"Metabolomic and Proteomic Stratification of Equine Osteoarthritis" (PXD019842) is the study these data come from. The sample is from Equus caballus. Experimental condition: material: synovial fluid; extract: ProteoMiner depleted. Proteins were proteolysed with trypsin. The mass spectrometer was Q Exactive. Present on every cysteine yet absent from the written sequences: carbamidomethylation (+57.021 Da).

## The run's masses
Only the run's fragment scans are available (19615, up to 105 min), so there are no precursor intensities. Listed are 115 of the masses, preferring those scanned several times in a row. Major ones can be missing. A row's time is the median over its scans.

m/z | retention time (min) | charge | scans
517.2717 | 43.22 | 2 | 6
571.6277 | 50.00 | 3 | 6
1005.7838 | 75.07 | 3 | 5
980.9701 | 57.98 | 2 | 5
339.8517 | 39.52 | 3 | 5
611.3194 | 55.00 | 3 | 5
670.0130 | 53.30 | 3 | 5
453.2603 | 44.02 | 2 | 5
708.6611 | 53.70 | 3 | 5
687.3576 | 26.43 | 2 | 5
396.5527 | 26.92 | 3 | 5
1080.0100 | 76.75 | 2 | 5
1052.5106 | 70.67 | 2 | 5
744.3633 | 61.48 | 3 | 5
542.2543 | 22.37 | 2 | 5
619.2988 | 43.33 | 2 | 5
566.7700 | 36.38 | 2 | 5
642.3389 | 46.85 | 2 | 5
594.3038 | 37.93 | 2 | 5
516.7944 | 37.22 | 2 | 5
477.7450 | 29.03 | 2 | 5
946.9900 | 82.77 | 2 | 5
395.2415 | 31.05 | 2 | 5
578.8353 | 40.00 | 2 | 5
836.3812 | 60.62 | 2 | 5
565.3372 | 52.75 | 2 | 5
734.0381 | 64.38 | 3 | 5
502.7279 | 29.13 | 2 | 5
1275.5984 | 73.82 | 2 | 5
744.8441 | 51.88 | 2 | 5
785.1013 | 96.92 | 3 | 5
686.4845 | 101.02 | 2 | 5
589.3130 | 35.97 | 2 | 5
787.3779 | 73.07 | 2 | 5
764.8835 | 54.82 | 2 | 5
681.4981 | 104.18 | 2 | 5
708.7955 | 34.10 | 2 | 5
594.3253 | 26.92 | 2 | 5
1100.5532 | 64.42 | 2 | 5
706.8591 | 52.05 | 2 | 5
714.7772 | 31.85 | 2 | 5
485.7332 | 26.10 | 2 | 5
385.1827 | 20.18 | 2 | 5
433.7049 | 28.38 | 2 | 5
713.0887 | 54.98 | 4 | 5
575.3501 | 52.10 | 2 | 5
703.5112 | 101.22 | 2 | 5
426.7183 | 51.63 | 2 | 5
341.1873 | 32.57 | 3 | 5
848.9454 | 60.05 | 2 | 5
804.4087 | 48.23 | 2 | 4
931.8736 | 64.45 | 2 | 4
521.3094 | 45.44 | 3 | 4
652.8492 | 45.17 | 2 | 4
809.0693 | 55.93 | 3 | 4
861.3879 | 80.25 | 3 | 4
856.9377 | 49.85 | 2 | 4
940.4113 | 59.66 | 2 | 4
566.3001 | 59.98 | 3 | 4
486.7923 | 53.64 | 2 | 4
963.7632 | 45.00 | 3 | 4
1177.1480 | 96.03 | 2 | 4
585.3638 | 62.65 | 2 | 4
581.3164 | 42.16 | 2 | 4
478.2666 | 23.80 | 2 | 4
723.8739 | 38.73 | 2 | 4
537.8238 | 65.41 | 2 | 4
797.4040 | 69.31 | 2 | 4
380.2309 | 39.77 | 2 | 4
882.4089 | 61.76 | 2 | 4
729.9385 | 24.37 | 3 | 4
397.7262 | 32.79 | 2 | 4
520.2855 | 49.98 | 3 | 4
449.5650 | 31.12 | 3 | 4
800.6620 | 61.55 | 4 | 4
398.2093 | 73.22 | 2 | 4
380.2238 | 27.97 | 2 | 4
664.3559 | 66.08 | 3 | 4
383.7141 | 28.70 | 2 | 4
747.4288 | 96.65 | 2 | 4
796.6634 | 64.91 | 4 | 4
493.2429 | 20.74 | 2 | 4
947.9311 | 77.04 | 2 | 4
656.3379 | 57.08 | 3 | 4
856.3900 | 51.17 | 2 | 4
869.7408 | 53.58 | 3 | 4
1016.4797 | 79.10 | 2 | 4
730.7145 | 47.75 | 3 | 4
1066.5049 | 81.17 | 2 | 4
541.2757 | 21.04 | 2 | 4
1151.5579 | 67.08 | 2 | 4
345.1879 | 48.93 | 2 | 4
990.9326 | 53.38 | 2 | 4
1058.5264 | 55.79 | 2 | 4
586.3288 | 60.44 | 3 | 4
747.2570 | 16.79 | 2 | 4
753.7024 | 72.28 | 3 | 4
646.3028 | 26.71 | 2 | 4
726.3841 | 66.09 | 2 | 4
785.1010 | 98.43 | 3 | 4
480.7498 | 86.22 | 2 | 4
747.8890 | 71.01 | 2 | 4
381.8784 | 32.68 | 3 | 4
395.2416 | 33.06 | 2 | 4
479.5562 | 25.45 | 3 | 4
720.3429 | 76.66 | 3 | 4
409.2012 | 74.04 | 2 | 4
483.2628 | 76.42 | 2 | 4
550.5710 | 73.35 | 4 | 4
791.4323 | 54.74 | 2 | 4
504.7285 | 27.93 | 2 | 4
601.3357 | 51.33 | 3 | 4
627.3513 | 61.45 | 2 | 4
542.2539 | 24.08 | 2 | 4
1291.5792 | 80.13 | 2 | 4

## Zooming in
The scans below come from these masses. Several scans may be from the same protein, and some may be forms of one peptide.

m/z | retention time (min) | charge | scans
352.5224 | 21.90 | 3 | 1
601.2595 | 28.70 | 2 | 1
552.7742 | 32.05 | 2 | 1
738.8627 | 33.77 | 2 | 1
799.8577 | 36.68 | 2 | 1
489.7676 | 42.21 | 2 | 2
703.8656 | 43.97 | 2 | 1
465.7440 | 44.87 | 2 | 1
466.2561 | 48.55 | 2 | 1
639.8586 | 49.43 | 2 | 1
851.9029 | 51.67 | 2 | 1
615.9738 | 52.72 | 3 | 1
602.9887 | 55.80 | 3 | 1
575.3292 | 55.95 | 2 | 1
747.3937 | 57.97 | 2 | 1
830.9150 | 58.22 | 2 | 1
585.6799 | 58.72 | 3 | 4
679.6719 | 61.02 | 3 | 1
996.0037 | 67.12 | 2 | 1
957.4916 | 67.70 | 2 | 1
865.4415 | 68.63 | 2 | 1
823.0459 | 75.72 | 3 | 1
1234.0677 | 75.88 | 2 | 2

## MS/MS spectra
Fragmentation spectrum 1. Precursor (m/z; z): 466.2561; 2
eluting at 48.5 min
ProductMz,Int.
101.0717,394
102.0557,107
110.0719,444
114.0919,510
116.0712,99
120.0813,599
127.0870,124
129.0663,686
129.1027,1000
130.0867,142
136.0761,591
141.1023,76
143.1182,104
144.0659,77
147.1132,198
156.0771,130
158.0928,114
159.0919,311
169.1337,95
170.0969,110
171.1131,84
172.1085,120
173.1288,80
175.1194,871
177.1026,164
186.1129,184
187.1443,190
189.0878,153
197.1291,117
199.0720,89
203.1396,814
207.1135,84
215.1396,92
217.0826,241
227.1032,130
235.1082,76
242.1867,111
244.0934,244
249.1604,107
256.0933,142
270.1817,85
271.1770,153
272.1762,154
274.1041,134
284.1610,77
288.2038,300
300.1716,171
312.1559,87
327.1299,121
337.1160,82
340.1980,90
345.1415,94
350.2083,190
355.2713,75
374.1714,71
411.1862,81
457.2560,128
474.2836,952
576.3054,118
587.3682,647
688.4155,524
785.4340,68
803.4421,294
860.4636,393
Annotated peaks: 175.12 = y1, 288.20 = y2, 474.28 = y3, 587.37 = y4, 688.42 = y5, 803.44 = y6, 860.46 = y7, 129.07 = b2, 244.09 = b3, 345.14 = b4, 158.09 = y1-NH3, 271.18 = y2-NH3, 785.43 = y6-H2O, 327.13 = b4-H2O, 101.07 = a2, 187.14 = TL-CO internal, 189.09 = DT-CO internal, 197.13 = TL-H2O internal, 199.07 = DT-H2O internal, 215.14 = TL internal, 217.08 = DT internal, 256.09 = GDT-H2O internal, 272.18 = LW-CO internal, 274.10 = GDT internal, 300.17 = LW internal, 159.09 = W immonium
Best match: AGDTLWLR, probability 0.99
Source protein: FERM domain containing kindlin 3 (FERMT3, A0A5F5PTW4)

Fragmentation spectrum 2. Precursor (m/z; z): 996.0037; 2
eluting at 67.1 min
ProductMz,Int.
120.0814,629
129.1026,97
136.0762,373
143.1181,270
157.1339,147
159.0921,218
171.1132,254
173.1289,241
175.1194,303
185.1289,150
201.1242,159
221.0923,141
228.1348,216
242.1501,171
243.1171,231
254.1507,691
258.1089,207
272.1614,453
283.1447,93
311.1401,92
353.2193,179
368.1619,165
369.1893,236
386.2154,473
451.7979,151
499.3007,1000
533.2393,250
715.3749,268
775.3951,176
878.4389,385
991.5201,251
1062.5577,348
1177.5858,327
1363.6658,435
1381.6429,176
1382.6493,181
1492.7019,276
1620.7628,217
Annotated peaks: 175.12 = y1, 386.22 = y3, 499.30 = y4, 715.37 = y6, 878.44 = y7, 991.52 = y8, 1062.56 = y9, 1177.59 = y10, 1363.67 = y11, 1620.76 = y13, 171.11 = b2, 272.16 = b3, 1492.70 = b13, 369.19 = y3-NH3, 254.15 = b3-H2O, 353.22 = b4-H2O, 143.12 = a2, 157.13 = AL-CO internal, 173.13 = TV-CO internal, 185.13 = AL internal, 201.12 = TV internal, 228.13 = VQ internal, 258.11 = QE internal, 136.08 = Y immonium, 159.09 = W immonium
Best match: GLTVQEWDALYTDLPNR, probability 0.99
Source protein: Phosphoacetylglucosamine mutase (PGM3, A0A9L0T763)

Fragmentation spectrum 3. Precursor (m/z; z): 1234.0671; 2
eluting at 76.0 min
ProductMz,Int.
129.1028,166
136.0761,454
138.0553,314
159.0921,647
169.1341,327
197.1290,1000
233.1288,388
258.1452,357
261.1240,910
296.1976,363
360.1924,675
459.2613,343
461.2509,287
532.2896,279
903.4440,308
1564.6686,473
Annotated peaks: 461.25 = y3, 532.29 = y4, 1564.67 = y12, 261.12 = b2, 360.19 = b3, 459.26 = b4, 903.44 = b8, 129.10 = y1-H2O, 258.15 = y2-NH3, 233.13 = a2, 169.13 = PV-CO internal, 197.13 = PV internal, 296.20 = PVV internal, 136.08 = Y immonium, 159.09 = W immonium
Best match: YPVVSIEDPFDQDDWEAWQK, probability 0.90
Source protein: phosphopyruvate hydratase (ENO1, A0A3Q2IEM4)

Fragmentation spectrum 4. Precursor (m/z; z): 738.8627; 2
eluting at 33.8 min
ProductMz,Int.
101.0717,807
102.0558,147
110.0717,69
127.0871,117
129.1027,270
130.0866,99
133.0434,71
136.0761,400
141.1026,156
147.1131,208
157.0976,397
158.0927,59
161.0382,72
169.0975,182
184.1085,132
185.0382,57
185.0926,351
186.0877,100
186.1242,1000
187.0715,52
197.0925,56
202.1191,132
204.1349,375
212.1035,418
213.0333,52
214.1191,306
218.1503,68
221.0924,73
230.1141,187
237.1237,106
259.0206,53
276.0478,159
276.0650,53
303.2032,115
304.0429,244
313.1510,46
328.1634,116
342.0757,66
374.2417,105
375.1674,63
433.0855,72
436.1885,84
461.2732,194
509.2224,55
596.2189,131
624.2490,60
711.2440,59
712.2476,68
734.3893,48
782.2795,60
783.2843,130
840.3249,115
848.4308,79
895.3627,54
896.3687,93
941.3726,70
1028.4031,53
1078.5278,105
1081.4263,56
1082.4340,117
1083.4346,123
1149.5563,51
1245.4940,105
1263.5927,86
Annotated peaks: 147.11 = y1, 204.13 = y2, 303.20 = y3, 374.24 = y4, 461.27 = y5, 734.39 = y7, 848.43 = y8, 1078.53 = y10, 1149.56 = y11, 1263.59 = y12, 214.12 = b2, 328.16 = b3, 129.10 = y1-H2O, 130.09 = y1-NH3, 197.09 = b2-NH3, 186.12 = a2, 102.06 = E immonium, 133.04 = C(cam) immonium
Best match: NVNATENCISAVGK, probability 0.99
Source protein: Importin 5 (IPO5, F7C5S4)

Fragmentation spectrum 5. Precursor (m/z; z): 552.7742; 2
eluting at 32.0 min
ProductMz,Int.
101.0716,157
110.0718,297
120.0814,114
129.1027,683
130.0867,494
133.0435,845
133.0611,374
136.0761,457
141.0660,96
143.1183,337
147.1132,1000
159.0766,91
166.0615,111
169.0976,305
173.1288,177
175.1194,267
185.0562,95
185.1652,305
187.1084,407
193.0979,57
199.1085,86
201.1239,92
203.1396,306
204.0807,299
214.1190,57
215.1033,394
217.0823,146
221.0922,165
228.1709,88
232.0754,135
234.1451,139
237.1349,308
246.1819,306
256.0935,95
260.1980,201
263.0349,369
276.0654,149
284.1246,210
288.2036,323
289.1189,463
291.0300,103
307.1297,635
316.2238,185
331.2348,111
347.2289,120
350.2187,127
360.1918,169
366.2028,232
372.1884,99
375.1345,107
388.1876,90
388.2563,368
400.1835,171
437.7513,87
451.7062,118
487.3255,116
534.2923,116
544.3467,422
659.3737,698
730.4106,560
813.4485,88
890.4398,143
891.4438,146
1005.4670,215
Annotated peaks: 147.11 = y1, 260.20 = y2, 331.23 = y3, 388.26 = y4, 487.33 = y5, 544.35 = y6, 659.37 = y7, 730.41 = y8, 890.44 = y9, 1005.47 = y10, 215.10 = b2, 375.13 = b3, 129.10 = y1-H2O, 130.09 = y1-NH3, 187.11 = a2, 214.12 = GVG internal, 133.04 = C(cam) immonium, 891.44 = y9 iso1
Best match: VDCAN[Deamidated]GVGALK, probability 0.99
Source protein: Phosphoacetylglucosamine mutase (PGM3, A0A9L0T763)

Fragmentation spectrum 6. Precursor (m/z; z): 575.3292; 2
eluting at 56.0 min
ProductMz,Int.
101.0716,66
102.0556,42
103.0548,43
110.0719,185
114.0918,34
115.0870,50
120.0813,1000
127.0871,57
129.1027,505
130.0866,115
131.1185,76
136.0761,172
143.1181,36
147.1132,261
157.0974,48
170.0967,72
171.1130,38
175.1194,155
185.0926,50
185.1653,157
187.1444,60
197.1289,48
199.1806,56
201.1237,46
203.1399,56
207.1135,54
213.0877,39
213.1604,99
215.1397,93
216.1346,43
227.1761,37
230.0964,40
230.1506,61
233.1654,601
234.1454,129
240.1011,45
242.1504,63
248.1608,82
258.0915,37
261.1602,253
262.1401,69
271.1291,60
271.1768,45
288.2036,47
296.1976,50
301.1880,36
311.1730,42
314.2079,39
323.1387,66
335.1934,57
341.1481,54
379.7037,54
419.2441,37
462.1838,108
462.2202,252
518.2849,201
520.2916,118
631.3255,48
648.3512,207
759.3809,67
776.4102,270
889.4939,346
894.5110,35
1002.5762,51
Annotated peaks: 175.12 = y1, 288.20 = y2, 419.24 = y3, 520.29 = y4, 648.35 = y5, 776.41 = y6, 889.49 = y7, 1002.58 = y8, 261.16 = b2, 271.18 = y2-NH3, 631.33 = y5-NH3, 759.38 = y6-NH3, 379.70 = y6-H2O^2, 233.17 = a2, 199.18 = LL-CO internal, 227.18 = LL internal, 242.15 = LQ internal, 101.07 = Q immonium, 120.08 = F immonium
Best match: FLLQQTMLR, probability 0.99
Source protein: Lactoylglutathione lyase (GLO1, A0A9L0SSM0)

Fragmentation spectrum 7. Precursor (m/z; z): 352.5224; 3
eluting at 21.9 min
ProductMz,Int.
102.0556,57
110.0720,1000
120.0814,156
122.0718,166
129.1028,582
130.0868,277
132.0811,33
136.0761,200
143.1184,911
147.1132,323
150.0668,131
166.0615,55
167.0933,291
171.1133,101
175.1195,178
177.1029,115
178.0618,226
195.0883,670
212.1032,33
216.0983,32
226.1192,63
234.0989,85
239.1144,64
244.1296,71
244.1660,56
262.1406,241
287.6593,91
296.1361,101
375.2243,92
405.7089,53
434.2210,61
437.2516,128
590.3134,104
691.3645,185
Annotated peaks: 147.11 = y1, 262.14 = y2, 375.22 = y3, 590.31 = y6, 691.36 = y7, 171.11 = b2, 129.10 = y1-H2O, 130.09 = y1-NH3, 244.13 = y2-H2O, 405.71 = y8-H2O^2, 434.22 = y9-H2O^2, 143.12 = a2, 167.09 = GH-CO internal, 195.09 = GH internal, 216.10 = TGG internal, 239.11 = HT internal, 296.14 = GHT internal, 110.07 = H immonium
Best match: GLGHTGGTLDK, probability 0.95
Source protein: Thymidine phosphorylase (TYMP, A0A9L0T2D6)

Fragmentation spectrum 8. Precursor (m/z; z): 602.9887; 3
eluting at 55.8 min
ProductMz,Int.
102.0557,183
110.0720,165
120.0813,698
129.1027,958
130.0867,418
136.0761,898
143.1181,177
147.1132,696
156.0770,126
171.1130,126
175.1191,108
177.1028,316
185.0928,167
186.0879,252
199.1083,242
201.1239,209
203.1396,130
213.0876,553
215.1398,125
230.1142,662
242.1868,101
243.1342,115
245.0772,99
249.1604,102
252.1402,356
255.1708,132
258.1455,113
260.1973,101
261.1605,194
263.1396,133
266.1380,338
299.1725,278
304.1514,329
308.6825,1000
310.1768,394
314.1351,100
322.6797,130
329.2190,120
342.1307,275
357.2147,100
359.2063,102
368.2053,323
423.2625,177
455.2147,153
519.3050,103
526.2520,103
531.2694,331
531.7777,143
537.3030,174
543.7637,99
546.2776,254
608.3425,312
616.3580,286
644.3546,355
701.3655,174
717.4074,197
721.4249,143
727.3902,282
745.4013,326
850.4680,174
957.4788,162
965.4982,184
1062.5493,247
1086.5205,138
Annotated peaks: 147.11 = y1, 310.18 = y2, 423.26 = y3, 537.30 = y4, 608.34 = y5, 721.42 = y6, 850.47 = y7, 965.50 = y8, 1062.55 = y9, 531.78 = y9^2, 368.21 = b3, 531.27 = b4, 266.14 = b4^2, 644.35 = b5, 322.68 = b5^2, 745.40 = b6, 957.48 = b8, 1086.52 = b9, 543.76 = b9^2, 129.10 = y1-H2O, 130.09 = y1-NH3, 727.39 = b6-H2O, 616.36 = a5, 717.41 = a6, 299.17 = LAN internal, 314.14 = TPD internal, 342.13 = PDE internal, 455.21 = PDEL internal, 526.25 = PDELA internal, 102.06 = E immonium, 136.08 = Y immonium
Best match: PNRYITPDELANLYK, probability 0.99
Source protein: phosphopyruvate hydratase (ENO1, A0A3Q2IEM4)

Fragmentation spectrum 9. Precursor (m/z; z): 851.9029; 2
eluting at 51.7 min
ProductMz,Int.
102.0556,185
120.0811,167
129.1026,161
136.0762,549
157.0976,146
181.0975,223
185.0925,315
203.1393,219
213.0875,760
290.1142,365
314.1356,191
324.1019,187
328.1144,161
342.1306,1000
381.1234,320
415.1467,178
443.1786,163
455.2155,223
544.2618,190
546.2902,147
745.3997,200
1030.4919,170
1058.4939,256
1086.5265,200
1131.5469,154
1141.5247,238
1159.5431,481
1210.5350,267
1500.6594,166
Annotated peaks: 203.14 = y2, 544.26 = y5, 185.09 = b2, 415.15 = b4, 1058.49 = b9, 1159.54 = b10, 1500.66 = b13, 1141.52 = b10-H2O, 157.10 = a2, 1030.49 = a9, 1131.55 = a10, 314.14 = TPD internal, 328.11 = PDD internal, 342.13 = PDE internal, 443.18 = TPDE internal, 455.22 = PDEL internal, 745.40 = PNRYIT internal, 102.06 = E immonium, 136.08 = Y immonium
Best match: SPDDPNRYITPDELA, probability 0.90
Source protein: phosphopyruvate hydratase (ENO1, A0A3Q2IEM4)

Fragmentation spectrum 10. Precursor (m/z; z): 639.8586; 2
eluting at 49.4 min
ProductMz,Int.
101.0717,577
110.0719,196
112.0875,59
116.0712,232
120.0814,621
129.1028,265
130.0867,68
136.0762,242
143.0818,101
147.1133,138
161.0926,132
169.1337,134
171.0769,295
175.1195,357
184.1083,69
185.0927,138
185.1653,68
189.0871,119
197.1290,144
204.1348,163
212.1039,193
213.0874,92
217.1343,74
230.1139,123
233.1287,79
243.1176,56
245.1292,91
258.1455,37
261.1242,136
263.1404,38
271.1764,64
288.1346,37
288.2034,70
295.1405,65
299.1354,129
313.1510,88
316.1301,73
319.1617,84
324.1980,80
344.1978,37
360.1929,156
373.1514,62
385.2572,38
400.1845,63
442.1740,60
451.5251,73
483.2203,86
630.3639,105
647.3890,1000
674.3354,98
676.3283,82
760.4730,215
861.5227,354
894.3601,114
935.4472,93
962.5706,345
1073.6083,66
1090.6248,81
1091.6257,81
Annotated peaks: 175.12 = y1, 288.20 = y2, 647.39 = y5, 324.20 = y5^2, 760.47 = y6, 861.52 = y7, 962.57 = y8, 1090.62 = y9, 189.09 = b2, 271.18 = y2-NH3, 630.36 = y5-NH3, 1073.61 = y9-NH3, 171.08 = b2-H2O, 299.14 = b3-H2O, 400.18 = b4-H2O, 161.09 = a2, 212.10 = TQ-H2O internal, 230.11 = TQ internal, 233.13 = PY-CO internal, 261.12 = PY internal, 263.14 = YV internal, 360.19 = PYV internal, 101.07 = Q immonium, 112.09 = R-NH3 immonium, 136.08 = Y immonium, 1091.63 = y9 iso1
Best match: STQTTIPYVLR, probability 0.99
Source protein: Fibrinogen gamma chain (FGG, F6W2Y1)

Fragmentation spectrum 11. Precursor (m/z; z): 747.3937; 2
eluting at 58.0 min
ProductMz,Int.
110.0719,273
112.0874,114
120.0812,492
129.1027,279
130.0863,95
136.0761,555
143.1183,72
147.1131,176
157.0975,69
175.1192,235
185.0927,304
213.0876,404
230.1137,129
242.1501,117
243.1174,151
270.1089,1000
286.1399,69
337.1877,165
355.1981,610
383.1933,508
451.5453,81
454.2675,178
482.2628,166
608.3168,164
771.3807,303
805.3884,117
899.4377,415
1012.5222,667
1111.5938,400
Annotated peaks: 175.12 = y1, 608.32 = y6, 771.38 = y7, 899.44 = y8, 1012.52 = y9, 1111.59 = y10, 213.09 = b2, 270.11 = b3, 383.19 = b4, 482.26 = b5, 185.09 = a2, 355.20 = a4, 454.27 = a5, 230.11 = GTA internal, 242.15 = LQ internal, 286.14 = DGL internal, 112.09 = R-NH3 immonium, 120.08 = F immonium, 136.08 = Y immonium
Best match: PDGLVLQYGTAGFR, probability 0.99
Source protein: Phosphoacetylglucosamine mutase (PGM3, A0A9L0T763)

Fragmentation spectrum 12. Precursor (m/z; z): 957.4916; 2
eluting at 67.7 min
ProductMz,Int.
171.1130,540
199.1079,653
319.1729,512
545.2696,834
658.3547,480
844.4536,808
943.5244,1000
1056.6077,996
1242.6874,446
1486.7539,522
Annotated peaks: 319.17 = y3, 545.27 = y5, 658.35 = y6, 844.45 = y8, 943.52 = y9, 1056.61 = y10, 1242.69 = y11, 1486.75 = y13, 199.11 = b2, 171.11 = a2
Best match: TPTQEDWLVSVLPEGSR, probability 0.99
Source protein: Xaa-Pro aminopeptidase 1 (XPNPEP1, F6VSD4)

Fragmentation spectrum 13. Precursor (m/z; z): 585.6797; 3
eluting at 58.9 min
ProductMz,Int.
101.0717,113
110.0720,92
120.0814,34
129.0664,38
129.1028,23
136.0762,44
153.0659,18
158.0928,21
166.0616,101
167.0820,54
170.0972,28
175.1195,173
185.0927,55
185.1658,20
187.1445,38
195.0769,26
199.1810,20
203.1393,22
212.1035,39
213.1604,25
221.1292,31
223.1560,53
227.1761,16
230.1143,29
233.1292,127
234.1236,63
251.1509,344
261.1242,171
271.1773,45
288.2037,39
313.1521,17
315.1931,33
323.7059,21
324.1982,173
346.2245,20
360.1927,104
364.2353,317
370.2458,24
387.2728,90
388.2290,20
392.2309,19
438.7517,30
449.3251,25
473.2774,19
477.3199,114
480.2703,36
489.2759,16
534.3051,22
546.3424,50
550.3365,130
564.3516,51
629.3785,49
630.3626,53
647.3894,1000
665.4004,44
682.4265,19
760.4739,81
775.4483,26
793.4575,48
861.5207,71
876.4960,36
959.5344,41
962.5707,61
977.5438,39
Against scan 10, the neutral mass is about 476.31 Da heavier. The peaks in common include scan 10's y1, y2, y5, y5^2, y6, y7 and y8. Moved by the same mass: that scan's b2 to 665.40 (b6 here).
Annotated peaks: 175.12 = y1, 288.20 = y2, 387.27 = y3, 550.34 = y4, 647.39 = y5, 324.20 = y5^2, 760.47 = y6, 861.52 = y7, 962.57 = y8, 251.15 = b2, 364.24 = b3, 477.32 = b4, 564.35 = b5, 665.40 = b6, 793.46 = b7, 158.09 = y1-NH3, 271.18 = y2-NH3, 370.25 = y3-NH3, 630.36 = y5-NH3, 473.28 = y8-NH3^2, 346.22 = b3-H2O, 546.34 = b5-H2O, 775.45 = b7-H2O, 388.23 = b7-H2O^2, 876.50 = b8-H2O, 438.75 = b8-H2O^2, 977.54 = b9-H2O, 489.28 = b9-H2O^2, 223.16 = a2, 449.33 = a4, 185.17 = VL-CO internal, 199.18 = LI-CO internal, 212.10 = TQ-H2O internal, 213.16 = VL internal, 227.18 = LI internal, 230.11 = TQ internal, 233.13 = PY-CO internal, 261.12 = PY internal, 360.19 = PYV internal, 101.07 = Q immonium, 110.07 = H immonium, 136.08 = Y immonium
Best match: IHLISTQTTIPYVLR, probability 0.99
Source protein: Fibrinogen gamma chain (FGG, F6W2Y1)

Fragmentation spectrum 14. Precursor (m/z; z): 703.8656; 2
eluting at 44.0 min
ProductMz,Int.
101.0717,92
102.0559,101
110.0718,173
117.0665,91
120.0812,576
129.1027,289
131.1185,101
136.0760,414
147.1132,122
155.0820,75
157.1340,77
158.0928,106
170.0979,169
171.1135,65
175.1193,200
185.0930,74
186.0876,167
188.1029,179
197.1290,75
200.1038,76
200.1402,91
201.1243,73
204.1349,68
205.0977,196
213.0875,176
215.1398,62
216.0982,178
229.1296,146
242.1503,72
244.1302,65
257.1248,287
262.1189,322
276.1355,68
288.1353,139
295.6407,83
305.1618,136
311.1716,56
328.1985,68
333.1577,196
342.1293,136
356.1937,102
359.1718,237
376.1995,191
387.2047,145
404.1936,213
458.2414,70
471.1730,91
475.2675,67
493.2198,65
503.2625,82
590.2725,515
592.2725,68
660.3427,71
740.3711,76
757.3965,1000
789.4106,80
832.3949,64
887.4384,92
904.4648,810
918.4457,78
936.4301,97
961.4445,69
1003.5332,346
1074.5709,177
Annotated peaks: 175.12 = y1, 660.34 = y6, 757.40 = y7, 904.46 = y8, 1003.53 = y9, 1074.57 = y10, 205.10 = b2, 262.12 = b3, 333.16 = b4, 404.19 = b5, 503.26 = b6, 158.09 = y1-NH3, 229.13 = y2-NH3, 740.37 = y7-NH3, 887.44 = y8-NH3, 305.16 = a4, 376.20 = a5, 475.27 = a6, 171.11 = AV internal, 185.09 = PS internal, 186.09 = GGA internal, 188.10 = SQ-CO internal, 200.10 = QA internal, 216.10 = SQ internal, 242.15 = AAV internal, 257.12 = GGAA internal, 101.07 = Q immonium, 120.08 = F immonium
Best match: FGGAAVFPSQAQAR, probability 0.99
Source protein: Thymidine phosphorylase (TYMP, A0A9L0T2D6)

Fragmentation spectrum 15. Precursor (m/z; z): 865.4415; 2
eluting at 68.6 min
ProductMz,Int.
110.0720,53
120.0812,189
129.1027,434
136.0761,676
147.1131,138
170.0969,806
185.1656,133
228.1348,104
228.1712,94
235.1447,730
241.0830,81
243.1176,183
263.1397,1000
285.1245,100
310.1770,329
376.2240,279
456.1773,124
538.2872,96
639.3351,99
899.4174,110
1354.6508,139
Annotated peaks: 147.11 = y1, 310.18 = y2, 538.29 = y4, 639.34 = y5, 899.42 = y7, 1354.65 = y11, 263.14 = b2, 376.22 = b3, 129.10 = y1-H2O, 235.14 = a2, 228.13 = VQ internal, 136.08 = Y immonium
Best match: VYIVQDLMETDLYK, probability 0.99
Source protein: Mitogen-activated protein kinase (MAPK1, A0A9L0TEM9)

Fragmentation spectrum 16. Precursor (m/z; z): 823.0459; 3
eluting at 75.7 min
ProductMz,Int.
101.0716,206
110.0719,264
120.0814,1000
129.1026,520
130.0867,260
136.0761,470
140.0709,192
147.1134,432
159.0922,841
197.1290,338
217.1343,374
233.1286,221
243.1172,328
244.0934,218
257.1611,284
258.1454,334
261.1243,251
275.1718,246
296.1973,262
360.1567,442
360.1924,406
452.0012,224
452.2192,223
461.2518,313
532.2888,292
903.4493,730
Same neutral mass as scan 3, in a different charge state and at about the same time. The peaks in common include scan 3's b2, b3, b8, y3 and y4.
Annotated peaks: 147.11 = y1, 275.17 = y2, 461.25 = y3, 532.29 = y4, 261.12 = b2, 360.19 = b3, 903.45 = b8, 129.10 = y1-H2O, 130.09 = y1-NH3, 257.16 = y2-H2O, 258.15 = y2-NH3, 233.13 = a2, 197.13 = PV internal, 244.09 = DQ internal, 296.20 = PVV internal, 360.16 = DPF internal, 101.07 = Q immonium, 120.08 = F immonium, 136.08 = Y immonium, 159.09 = W immonium
Best match: YPVVSIEDPFDQDDWEAWQK, probability 0.90
Source protein: phosphopyruvate hydratase (ENO1, A0A3Q2IEM4)

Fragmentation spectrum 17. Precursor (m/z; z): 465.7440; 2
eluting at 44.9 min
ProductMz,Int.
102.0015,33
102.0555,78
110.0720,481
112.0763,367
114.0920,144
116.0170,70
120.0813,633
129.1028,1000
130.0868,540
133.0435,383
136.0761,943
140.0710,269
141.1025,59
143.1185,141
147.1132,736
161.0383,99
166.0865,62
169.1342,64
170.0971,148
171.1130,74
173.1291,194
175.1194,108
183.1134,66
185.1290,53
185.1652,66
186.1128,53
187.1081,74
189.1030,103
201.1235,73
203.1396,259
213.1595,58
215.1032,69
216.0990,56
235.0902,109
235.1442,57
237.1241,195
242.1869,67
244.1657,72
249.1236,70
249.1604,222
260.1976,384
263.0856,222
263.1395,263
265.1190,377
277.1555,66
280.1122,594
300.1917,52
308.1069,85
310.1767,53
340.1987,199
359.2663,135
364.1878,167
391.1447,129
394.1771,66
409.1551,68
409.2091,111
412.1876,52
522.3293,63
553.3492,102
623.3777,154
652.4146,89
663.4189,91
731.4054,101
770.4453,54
Annotated peaks: 147.11 = y1, 260.20 = y2, 359.27 = y3, 522.33 = y4, 623.38 = y5, 770.45 = y6, 308.11 = b2, 409.16 = b3, 129.10 = y1-H2O, 130.09 = y1-NH3, 242.19 = y2-H2O, 391.14 = b3-H2O, 133.04 = a1, 280.11 = a2, 185.17 = VL-CO internal, 213.16 = VL internal, 235.14 = YV-CO internal, 237.12 = TY-CO internal, 249.12 = FT internal, 263.14 = YV internal, 265.12 = TY internal, 364.19 = TYV internal, 394.18 = FTY-H2O internal, 412.19 = FTY internal, 120.08 = F immonium, 136.08 = Y immonium
Best match: CFTYVLK, probability 0.99
Source protein: Xaa-Pro aminopeptidase 1 (XPNPEP1, F6VSD4)

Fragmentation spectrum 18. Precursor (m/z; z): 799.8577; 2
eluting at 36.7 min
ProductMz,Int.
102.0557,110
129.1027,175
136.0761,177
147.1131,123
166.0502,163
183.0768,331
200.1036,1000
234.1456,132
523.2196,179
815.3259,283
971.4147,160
Annotated peaks: 147.11 = y1, 234.15 = y2, 523.22 = y4, 815.33 = y6, 971.41 = y8, 200.10 = b2, 129.10 = y1-H2O, 183.08 = b2-NH3, 102.06 = E immonium, 136.08 = Y immonium
Best match: AQLEDAGVYECESK, probability 0.90
Source protein: Vascular cell adhesion protein 1 (VCAM1, F6WUE0)

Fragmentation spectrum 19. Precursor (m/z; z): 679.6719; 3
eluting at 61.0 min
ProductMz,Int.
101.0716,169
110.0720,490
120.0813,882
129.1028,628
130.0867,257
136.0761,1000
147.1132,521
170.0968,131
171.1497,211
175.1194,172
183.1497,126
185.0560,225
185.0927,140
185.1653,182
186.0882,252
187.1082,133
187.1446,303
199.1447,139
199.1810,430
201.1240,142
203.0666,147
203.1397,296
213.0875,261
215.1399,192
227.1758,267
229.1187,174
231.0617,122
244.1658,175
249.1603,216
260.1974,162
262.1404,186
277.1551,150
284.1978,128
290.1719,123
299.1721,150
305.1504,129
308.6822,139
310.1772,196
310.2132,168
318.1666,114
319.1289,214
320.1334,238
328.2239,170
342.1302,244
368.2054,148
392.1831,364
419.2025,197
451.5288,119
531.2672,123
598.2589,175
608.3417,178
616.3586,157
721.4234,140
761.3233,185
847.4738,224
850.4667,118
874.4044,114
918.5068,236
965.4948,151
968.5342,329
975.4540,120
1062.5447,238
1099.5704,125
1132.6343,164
Relative to scan 8, the neutral mass is about 230.05 Da heavier. Recurring here: scan 8's y1, y2, y5, y6, y7, y8 and y9. Shifted by that mass: scan 8's b3 to 598.26 (b5 here), b4 to 761.32 (b6 here), b5 to 874.40 (b7 here), b6 to 975.45 (b8 here).
Annotated peaks: 147.11 = y1, 310.18 = y2, 608.34 = y5, 721.42 = y6, 850.47 = y7, 965.49 = y8, 1062.54 = y9, 231.06 = b2, 598.26 = b5, 761.32 = b6, 874.40 = b7, 975.45 = b8, 129.10 = y1-H2O, 130.09 = y1-NH3, 203.07 = a2, 299.17 = LAN internal, 342.13 = PDE internal, 368.21 = PNR internal, 531.27 = PNRY internal, 136.08 = Y immonium
Best match: DDPNRYITPDELANLYK, probability 0.99
Source protein: phosphopyruvate hydratase (ENO1, A0A3Q2IEM4)

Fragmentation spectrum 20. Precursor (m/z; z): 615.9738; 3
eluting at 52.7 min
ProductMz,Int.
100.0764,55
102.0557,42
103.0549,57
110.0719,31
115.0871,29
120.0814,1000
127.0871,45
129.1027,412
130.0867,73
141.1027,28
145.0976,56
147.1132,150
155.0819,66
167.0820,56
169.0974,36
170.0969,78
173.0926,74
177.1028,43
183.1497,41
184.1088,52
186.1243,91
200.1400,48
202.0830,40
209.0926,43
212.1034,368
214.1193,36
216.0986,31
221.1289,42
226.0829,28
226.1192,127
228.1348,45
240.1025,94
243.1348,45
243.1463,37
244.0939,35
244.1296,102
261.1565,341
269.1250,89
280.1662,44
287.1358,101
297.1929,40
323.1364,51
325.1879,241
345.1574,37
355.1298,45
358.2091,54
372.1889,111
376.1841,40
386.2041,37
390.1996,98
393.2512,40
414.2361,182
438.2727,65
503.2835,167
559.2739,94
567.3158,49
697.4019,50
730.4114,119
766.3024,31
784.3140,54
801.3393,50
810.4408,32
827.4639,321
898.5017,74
Annotated peaks: 147.11 = y1, 261.16 = y2, 390.20 = y3, 503.28 = y4, 730.41 = y6, 827.46 = y7, 414.24 = y7^2, 898.50 = y8, 173.09 = b2, 287.14 = b3, 386.20 = b4, 801.34 = b9, 129.10 = y1-H2O, 130.09 = y1-NH3, 243.15 = y2-H2O, 244.13 = y2-NH3, 372.19 = y3-H2O, 810.44 = y7-NH3, 155.08 = b2-H2O, 269.13 = b3-H2O, 784.31 = b9-NH3, 145.10 = a2, 358.21 = a4, 141.10 = AP-CO internal, 169.10 = AP internal, 184.11 = PN-CO internal, 186.12 = NV-CO internal, 200.14 = NI-CO internal, 212.10 = PN internal, 214.12 = NV internal, 216.10 = TN internal, 226.08 = EN-H2O internal, 228.13 = NI internal, 243.13 = LE internal, 244.09 = EN internal, 325.19 = PNI internal, 438.27 = PNIL internal, 567.32 = PNILE internal, 102.06 = E immonium, 120.08 = F immonium
Best match: ATNVGDEGGFAPNILENK, probability 0.99
Source protein: phosphopyruvate hydratase (ENO1, A0A3Q2IEM4)

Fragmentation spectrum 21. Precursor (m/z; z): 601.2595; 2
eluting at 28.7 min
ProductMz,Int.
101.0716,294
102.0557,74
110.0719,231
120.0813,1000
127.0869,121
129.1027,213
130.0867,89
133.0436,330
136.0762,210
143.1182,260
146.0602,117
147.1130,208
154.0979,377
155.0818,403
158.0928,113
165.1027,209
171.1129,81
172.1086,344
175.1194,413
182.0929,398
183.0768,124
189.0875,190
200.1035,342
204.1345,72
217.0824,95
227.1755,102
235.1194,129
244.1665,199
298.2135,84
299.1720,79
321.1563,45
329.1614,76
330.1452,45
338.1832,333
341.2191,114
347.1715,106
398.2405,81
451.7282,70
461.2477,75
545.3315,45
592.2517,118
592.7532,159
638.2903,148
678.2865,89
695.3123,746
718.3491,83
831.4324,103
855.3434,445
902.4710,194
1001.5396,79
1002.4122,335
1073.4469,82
Annotated peaks: 175.12 = y1, 338.18 = y2, 638.29 = y5, 695.31 = y6, 855.34 = y7, 1002.41 = y8, 1073.45 = y9, 200.10 = b2, 347.17 = b3, 158.09 = y1-NH3, 321.16 = y2-NH3, 678.29 = y6-NH3, 182.09 = b2-H2O, 183.08 = b2-NH3, 329.16 = b3-H2O, 330.15 = b3-NH3, 101.07 = a1, 172.11 = a2, 592.25 = prec-H2O^2, 102.06 = E immonium, 120.08 = F immonium, 133.04 = C(cam) immonium, 136.08 = Y immonium, 592.75 = prec-H2O^2 iso1
Best match: QAFCGGNEYR, probability 0.99
Source protein: Phosphoacetylglucosamine mutase (PGM3, A0A9L0T763)

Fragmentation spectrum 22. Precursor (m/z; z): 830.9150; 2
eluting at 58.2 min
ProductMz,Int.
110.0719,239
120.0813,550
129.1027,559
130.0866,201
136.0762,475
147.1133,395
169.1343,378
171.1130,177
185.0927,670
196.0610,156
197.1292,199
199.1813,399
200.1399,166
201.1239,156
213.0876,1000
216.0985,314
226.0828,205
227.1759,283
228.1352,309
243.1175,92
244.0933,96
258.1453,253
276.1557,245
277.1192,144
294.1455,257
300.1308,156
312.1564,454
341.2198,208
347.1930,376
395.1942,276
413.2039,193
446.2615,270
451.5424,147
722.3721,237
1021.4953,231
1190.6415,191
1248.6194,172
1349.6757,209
Annotated peaks: none made
Best match: none found

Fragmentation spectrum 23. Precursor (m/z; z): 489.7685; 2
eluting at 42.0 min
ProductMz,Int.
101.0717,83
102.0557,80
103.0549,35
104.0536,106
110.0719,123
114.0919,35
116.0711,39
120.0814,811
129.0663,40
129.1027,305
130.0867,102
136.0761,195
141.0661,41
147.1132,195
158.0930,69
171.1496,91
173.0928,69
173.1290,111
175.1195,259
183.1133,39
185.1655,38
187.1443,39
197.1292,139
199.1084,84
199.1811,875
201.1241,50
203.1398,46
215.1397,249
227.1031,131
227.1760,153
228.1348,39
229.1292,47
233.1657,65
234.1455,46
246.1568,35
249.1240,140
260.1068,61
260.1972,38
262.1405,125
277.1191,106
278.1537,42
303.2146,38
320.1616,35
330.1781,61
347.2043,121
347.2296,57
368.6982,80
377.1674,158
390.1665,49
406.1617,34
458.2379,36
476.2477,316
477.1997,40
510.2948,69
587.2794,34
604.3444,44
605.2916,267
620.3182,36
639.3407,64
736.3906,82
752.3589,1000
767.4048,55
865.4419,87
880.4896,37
Annotated peaks: 175.12 = y1, 246.16 = y2, 347.20 = y3, 476.25 = y4, 605.29 = y5, 752.36 = y6, 865.44 = y7, 227.18 = b2, 158.09 = y1-NH3, 229.13 = y2-NH3, 330.18 = y3-NH3, 458.24 = y4-H2O, 587.28 = y5-H2O, 199.18 = a2, 173.09 = TA internal, 249.12 = FE-CO internal, 277.12 = FE internal, 406.16 = FEE internal, 102.06 = E immonium, 120.08 = F immonium
Best match: LIFEETAR, probability 0.99
Source protein: Mitogen-activated protein kinase (MAPK1, A0A9L0TEM9)

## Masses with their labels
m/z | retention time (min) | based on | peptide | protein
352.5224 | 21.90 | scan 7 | GLGHTGGTLDK | TYMP
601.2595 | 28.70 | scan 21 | QAFCGGNEYR | PGM3
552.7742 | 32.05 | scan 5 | VDCAN[Deamidated]GVGALK | PGM3
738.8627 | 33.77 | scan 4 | NVNATENCISAVGK | IPO5
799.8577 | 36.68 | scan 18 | AQLEDAGVYECESK | VCAM1
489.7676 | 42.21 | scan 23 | LIFEETAR | MAPK1
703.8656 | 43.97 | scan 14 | FGGAAVFPSQAQAR | TYMP
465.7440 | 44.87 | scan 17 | CFTYVLK | XPNPEP1
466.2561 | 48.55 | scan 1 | AGDTLWLR | FERMT3
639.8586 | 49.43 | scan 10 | STQTTIPYVLR | FGG
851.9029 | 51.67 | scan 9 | SPDDPNRYITPDELA | ENO1
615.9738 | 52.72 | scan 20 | ATNVGDEGGFAPNILENK | ENO1
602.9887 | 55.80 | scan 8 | PNRYITPDELANLYK | ENO1
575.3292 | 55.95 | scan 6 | FLLQQTMLR | GLO1
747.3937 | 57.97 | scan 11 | PDGLVLQYGTAGFR | PGM3
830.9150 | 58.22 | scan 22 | not assigned | -
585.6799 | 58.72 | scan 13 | IHLISTQTTIPYVLR | FGG
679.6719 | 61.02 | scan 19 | DDPNRYITPDELANLYK | ENO1
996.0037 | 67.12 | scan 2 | GLTVQEWDALYTDLPNR | PGM3
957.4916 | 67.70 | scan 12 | TPTQEDWLVSVLPEGSR | XPNPEP1
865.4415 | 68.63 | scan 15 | VYIVQDLMETDLYK | MAPK1
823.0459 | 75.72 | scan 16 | YPVVSIEDPFDQDDWEAWQK | ENO1
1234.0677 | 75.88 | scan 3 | YPVVSIEDPFDQDDWEAWQK | ENO1

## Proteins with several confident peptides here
- Scans 2, 5, 11 and 21: 4 peptides of Phosphoacetylglucosamine mutase (PGM3, A0A9L0T763). These scans cover residues 44-57, 225-234, 238-248 and 462-478 of its 570 residues.
- Scans 3, 8, 9, 16, 19 and 20: 5 peptides of phosphopyruvate hydratase (ENO1, A0A3Q2IEM4). These scans cover residues 327-344, 386-404 and 410-429 of its 557 residues.
- Scans 7 and 14: 2 peptides of Thymidine phosphorylase (TYMP, A0A9L0T2D6). These scans cover residues 150-160 and 239-252 of its 585 residues.
- Scans 10 and 13: 2 peptides of Fibrinogen gamma chain (FGG, F6W2Y1). These scans cover residues 266-280 of its 444 residues.
- Scans 12 and 17: 2 peptides of Xaa-Pro aminopeptidase 1 (XPNPEP1, F6VSD4). These scans cover residues 143-159 and 486-492 of its 664 residues.
- Scans 15 and 23: 2 peptides of Mitogen-activated protein kinase (MAPK1, A0A9L0TEM9). These scans cover residues 335-348 and 580-587 of its 594 residues.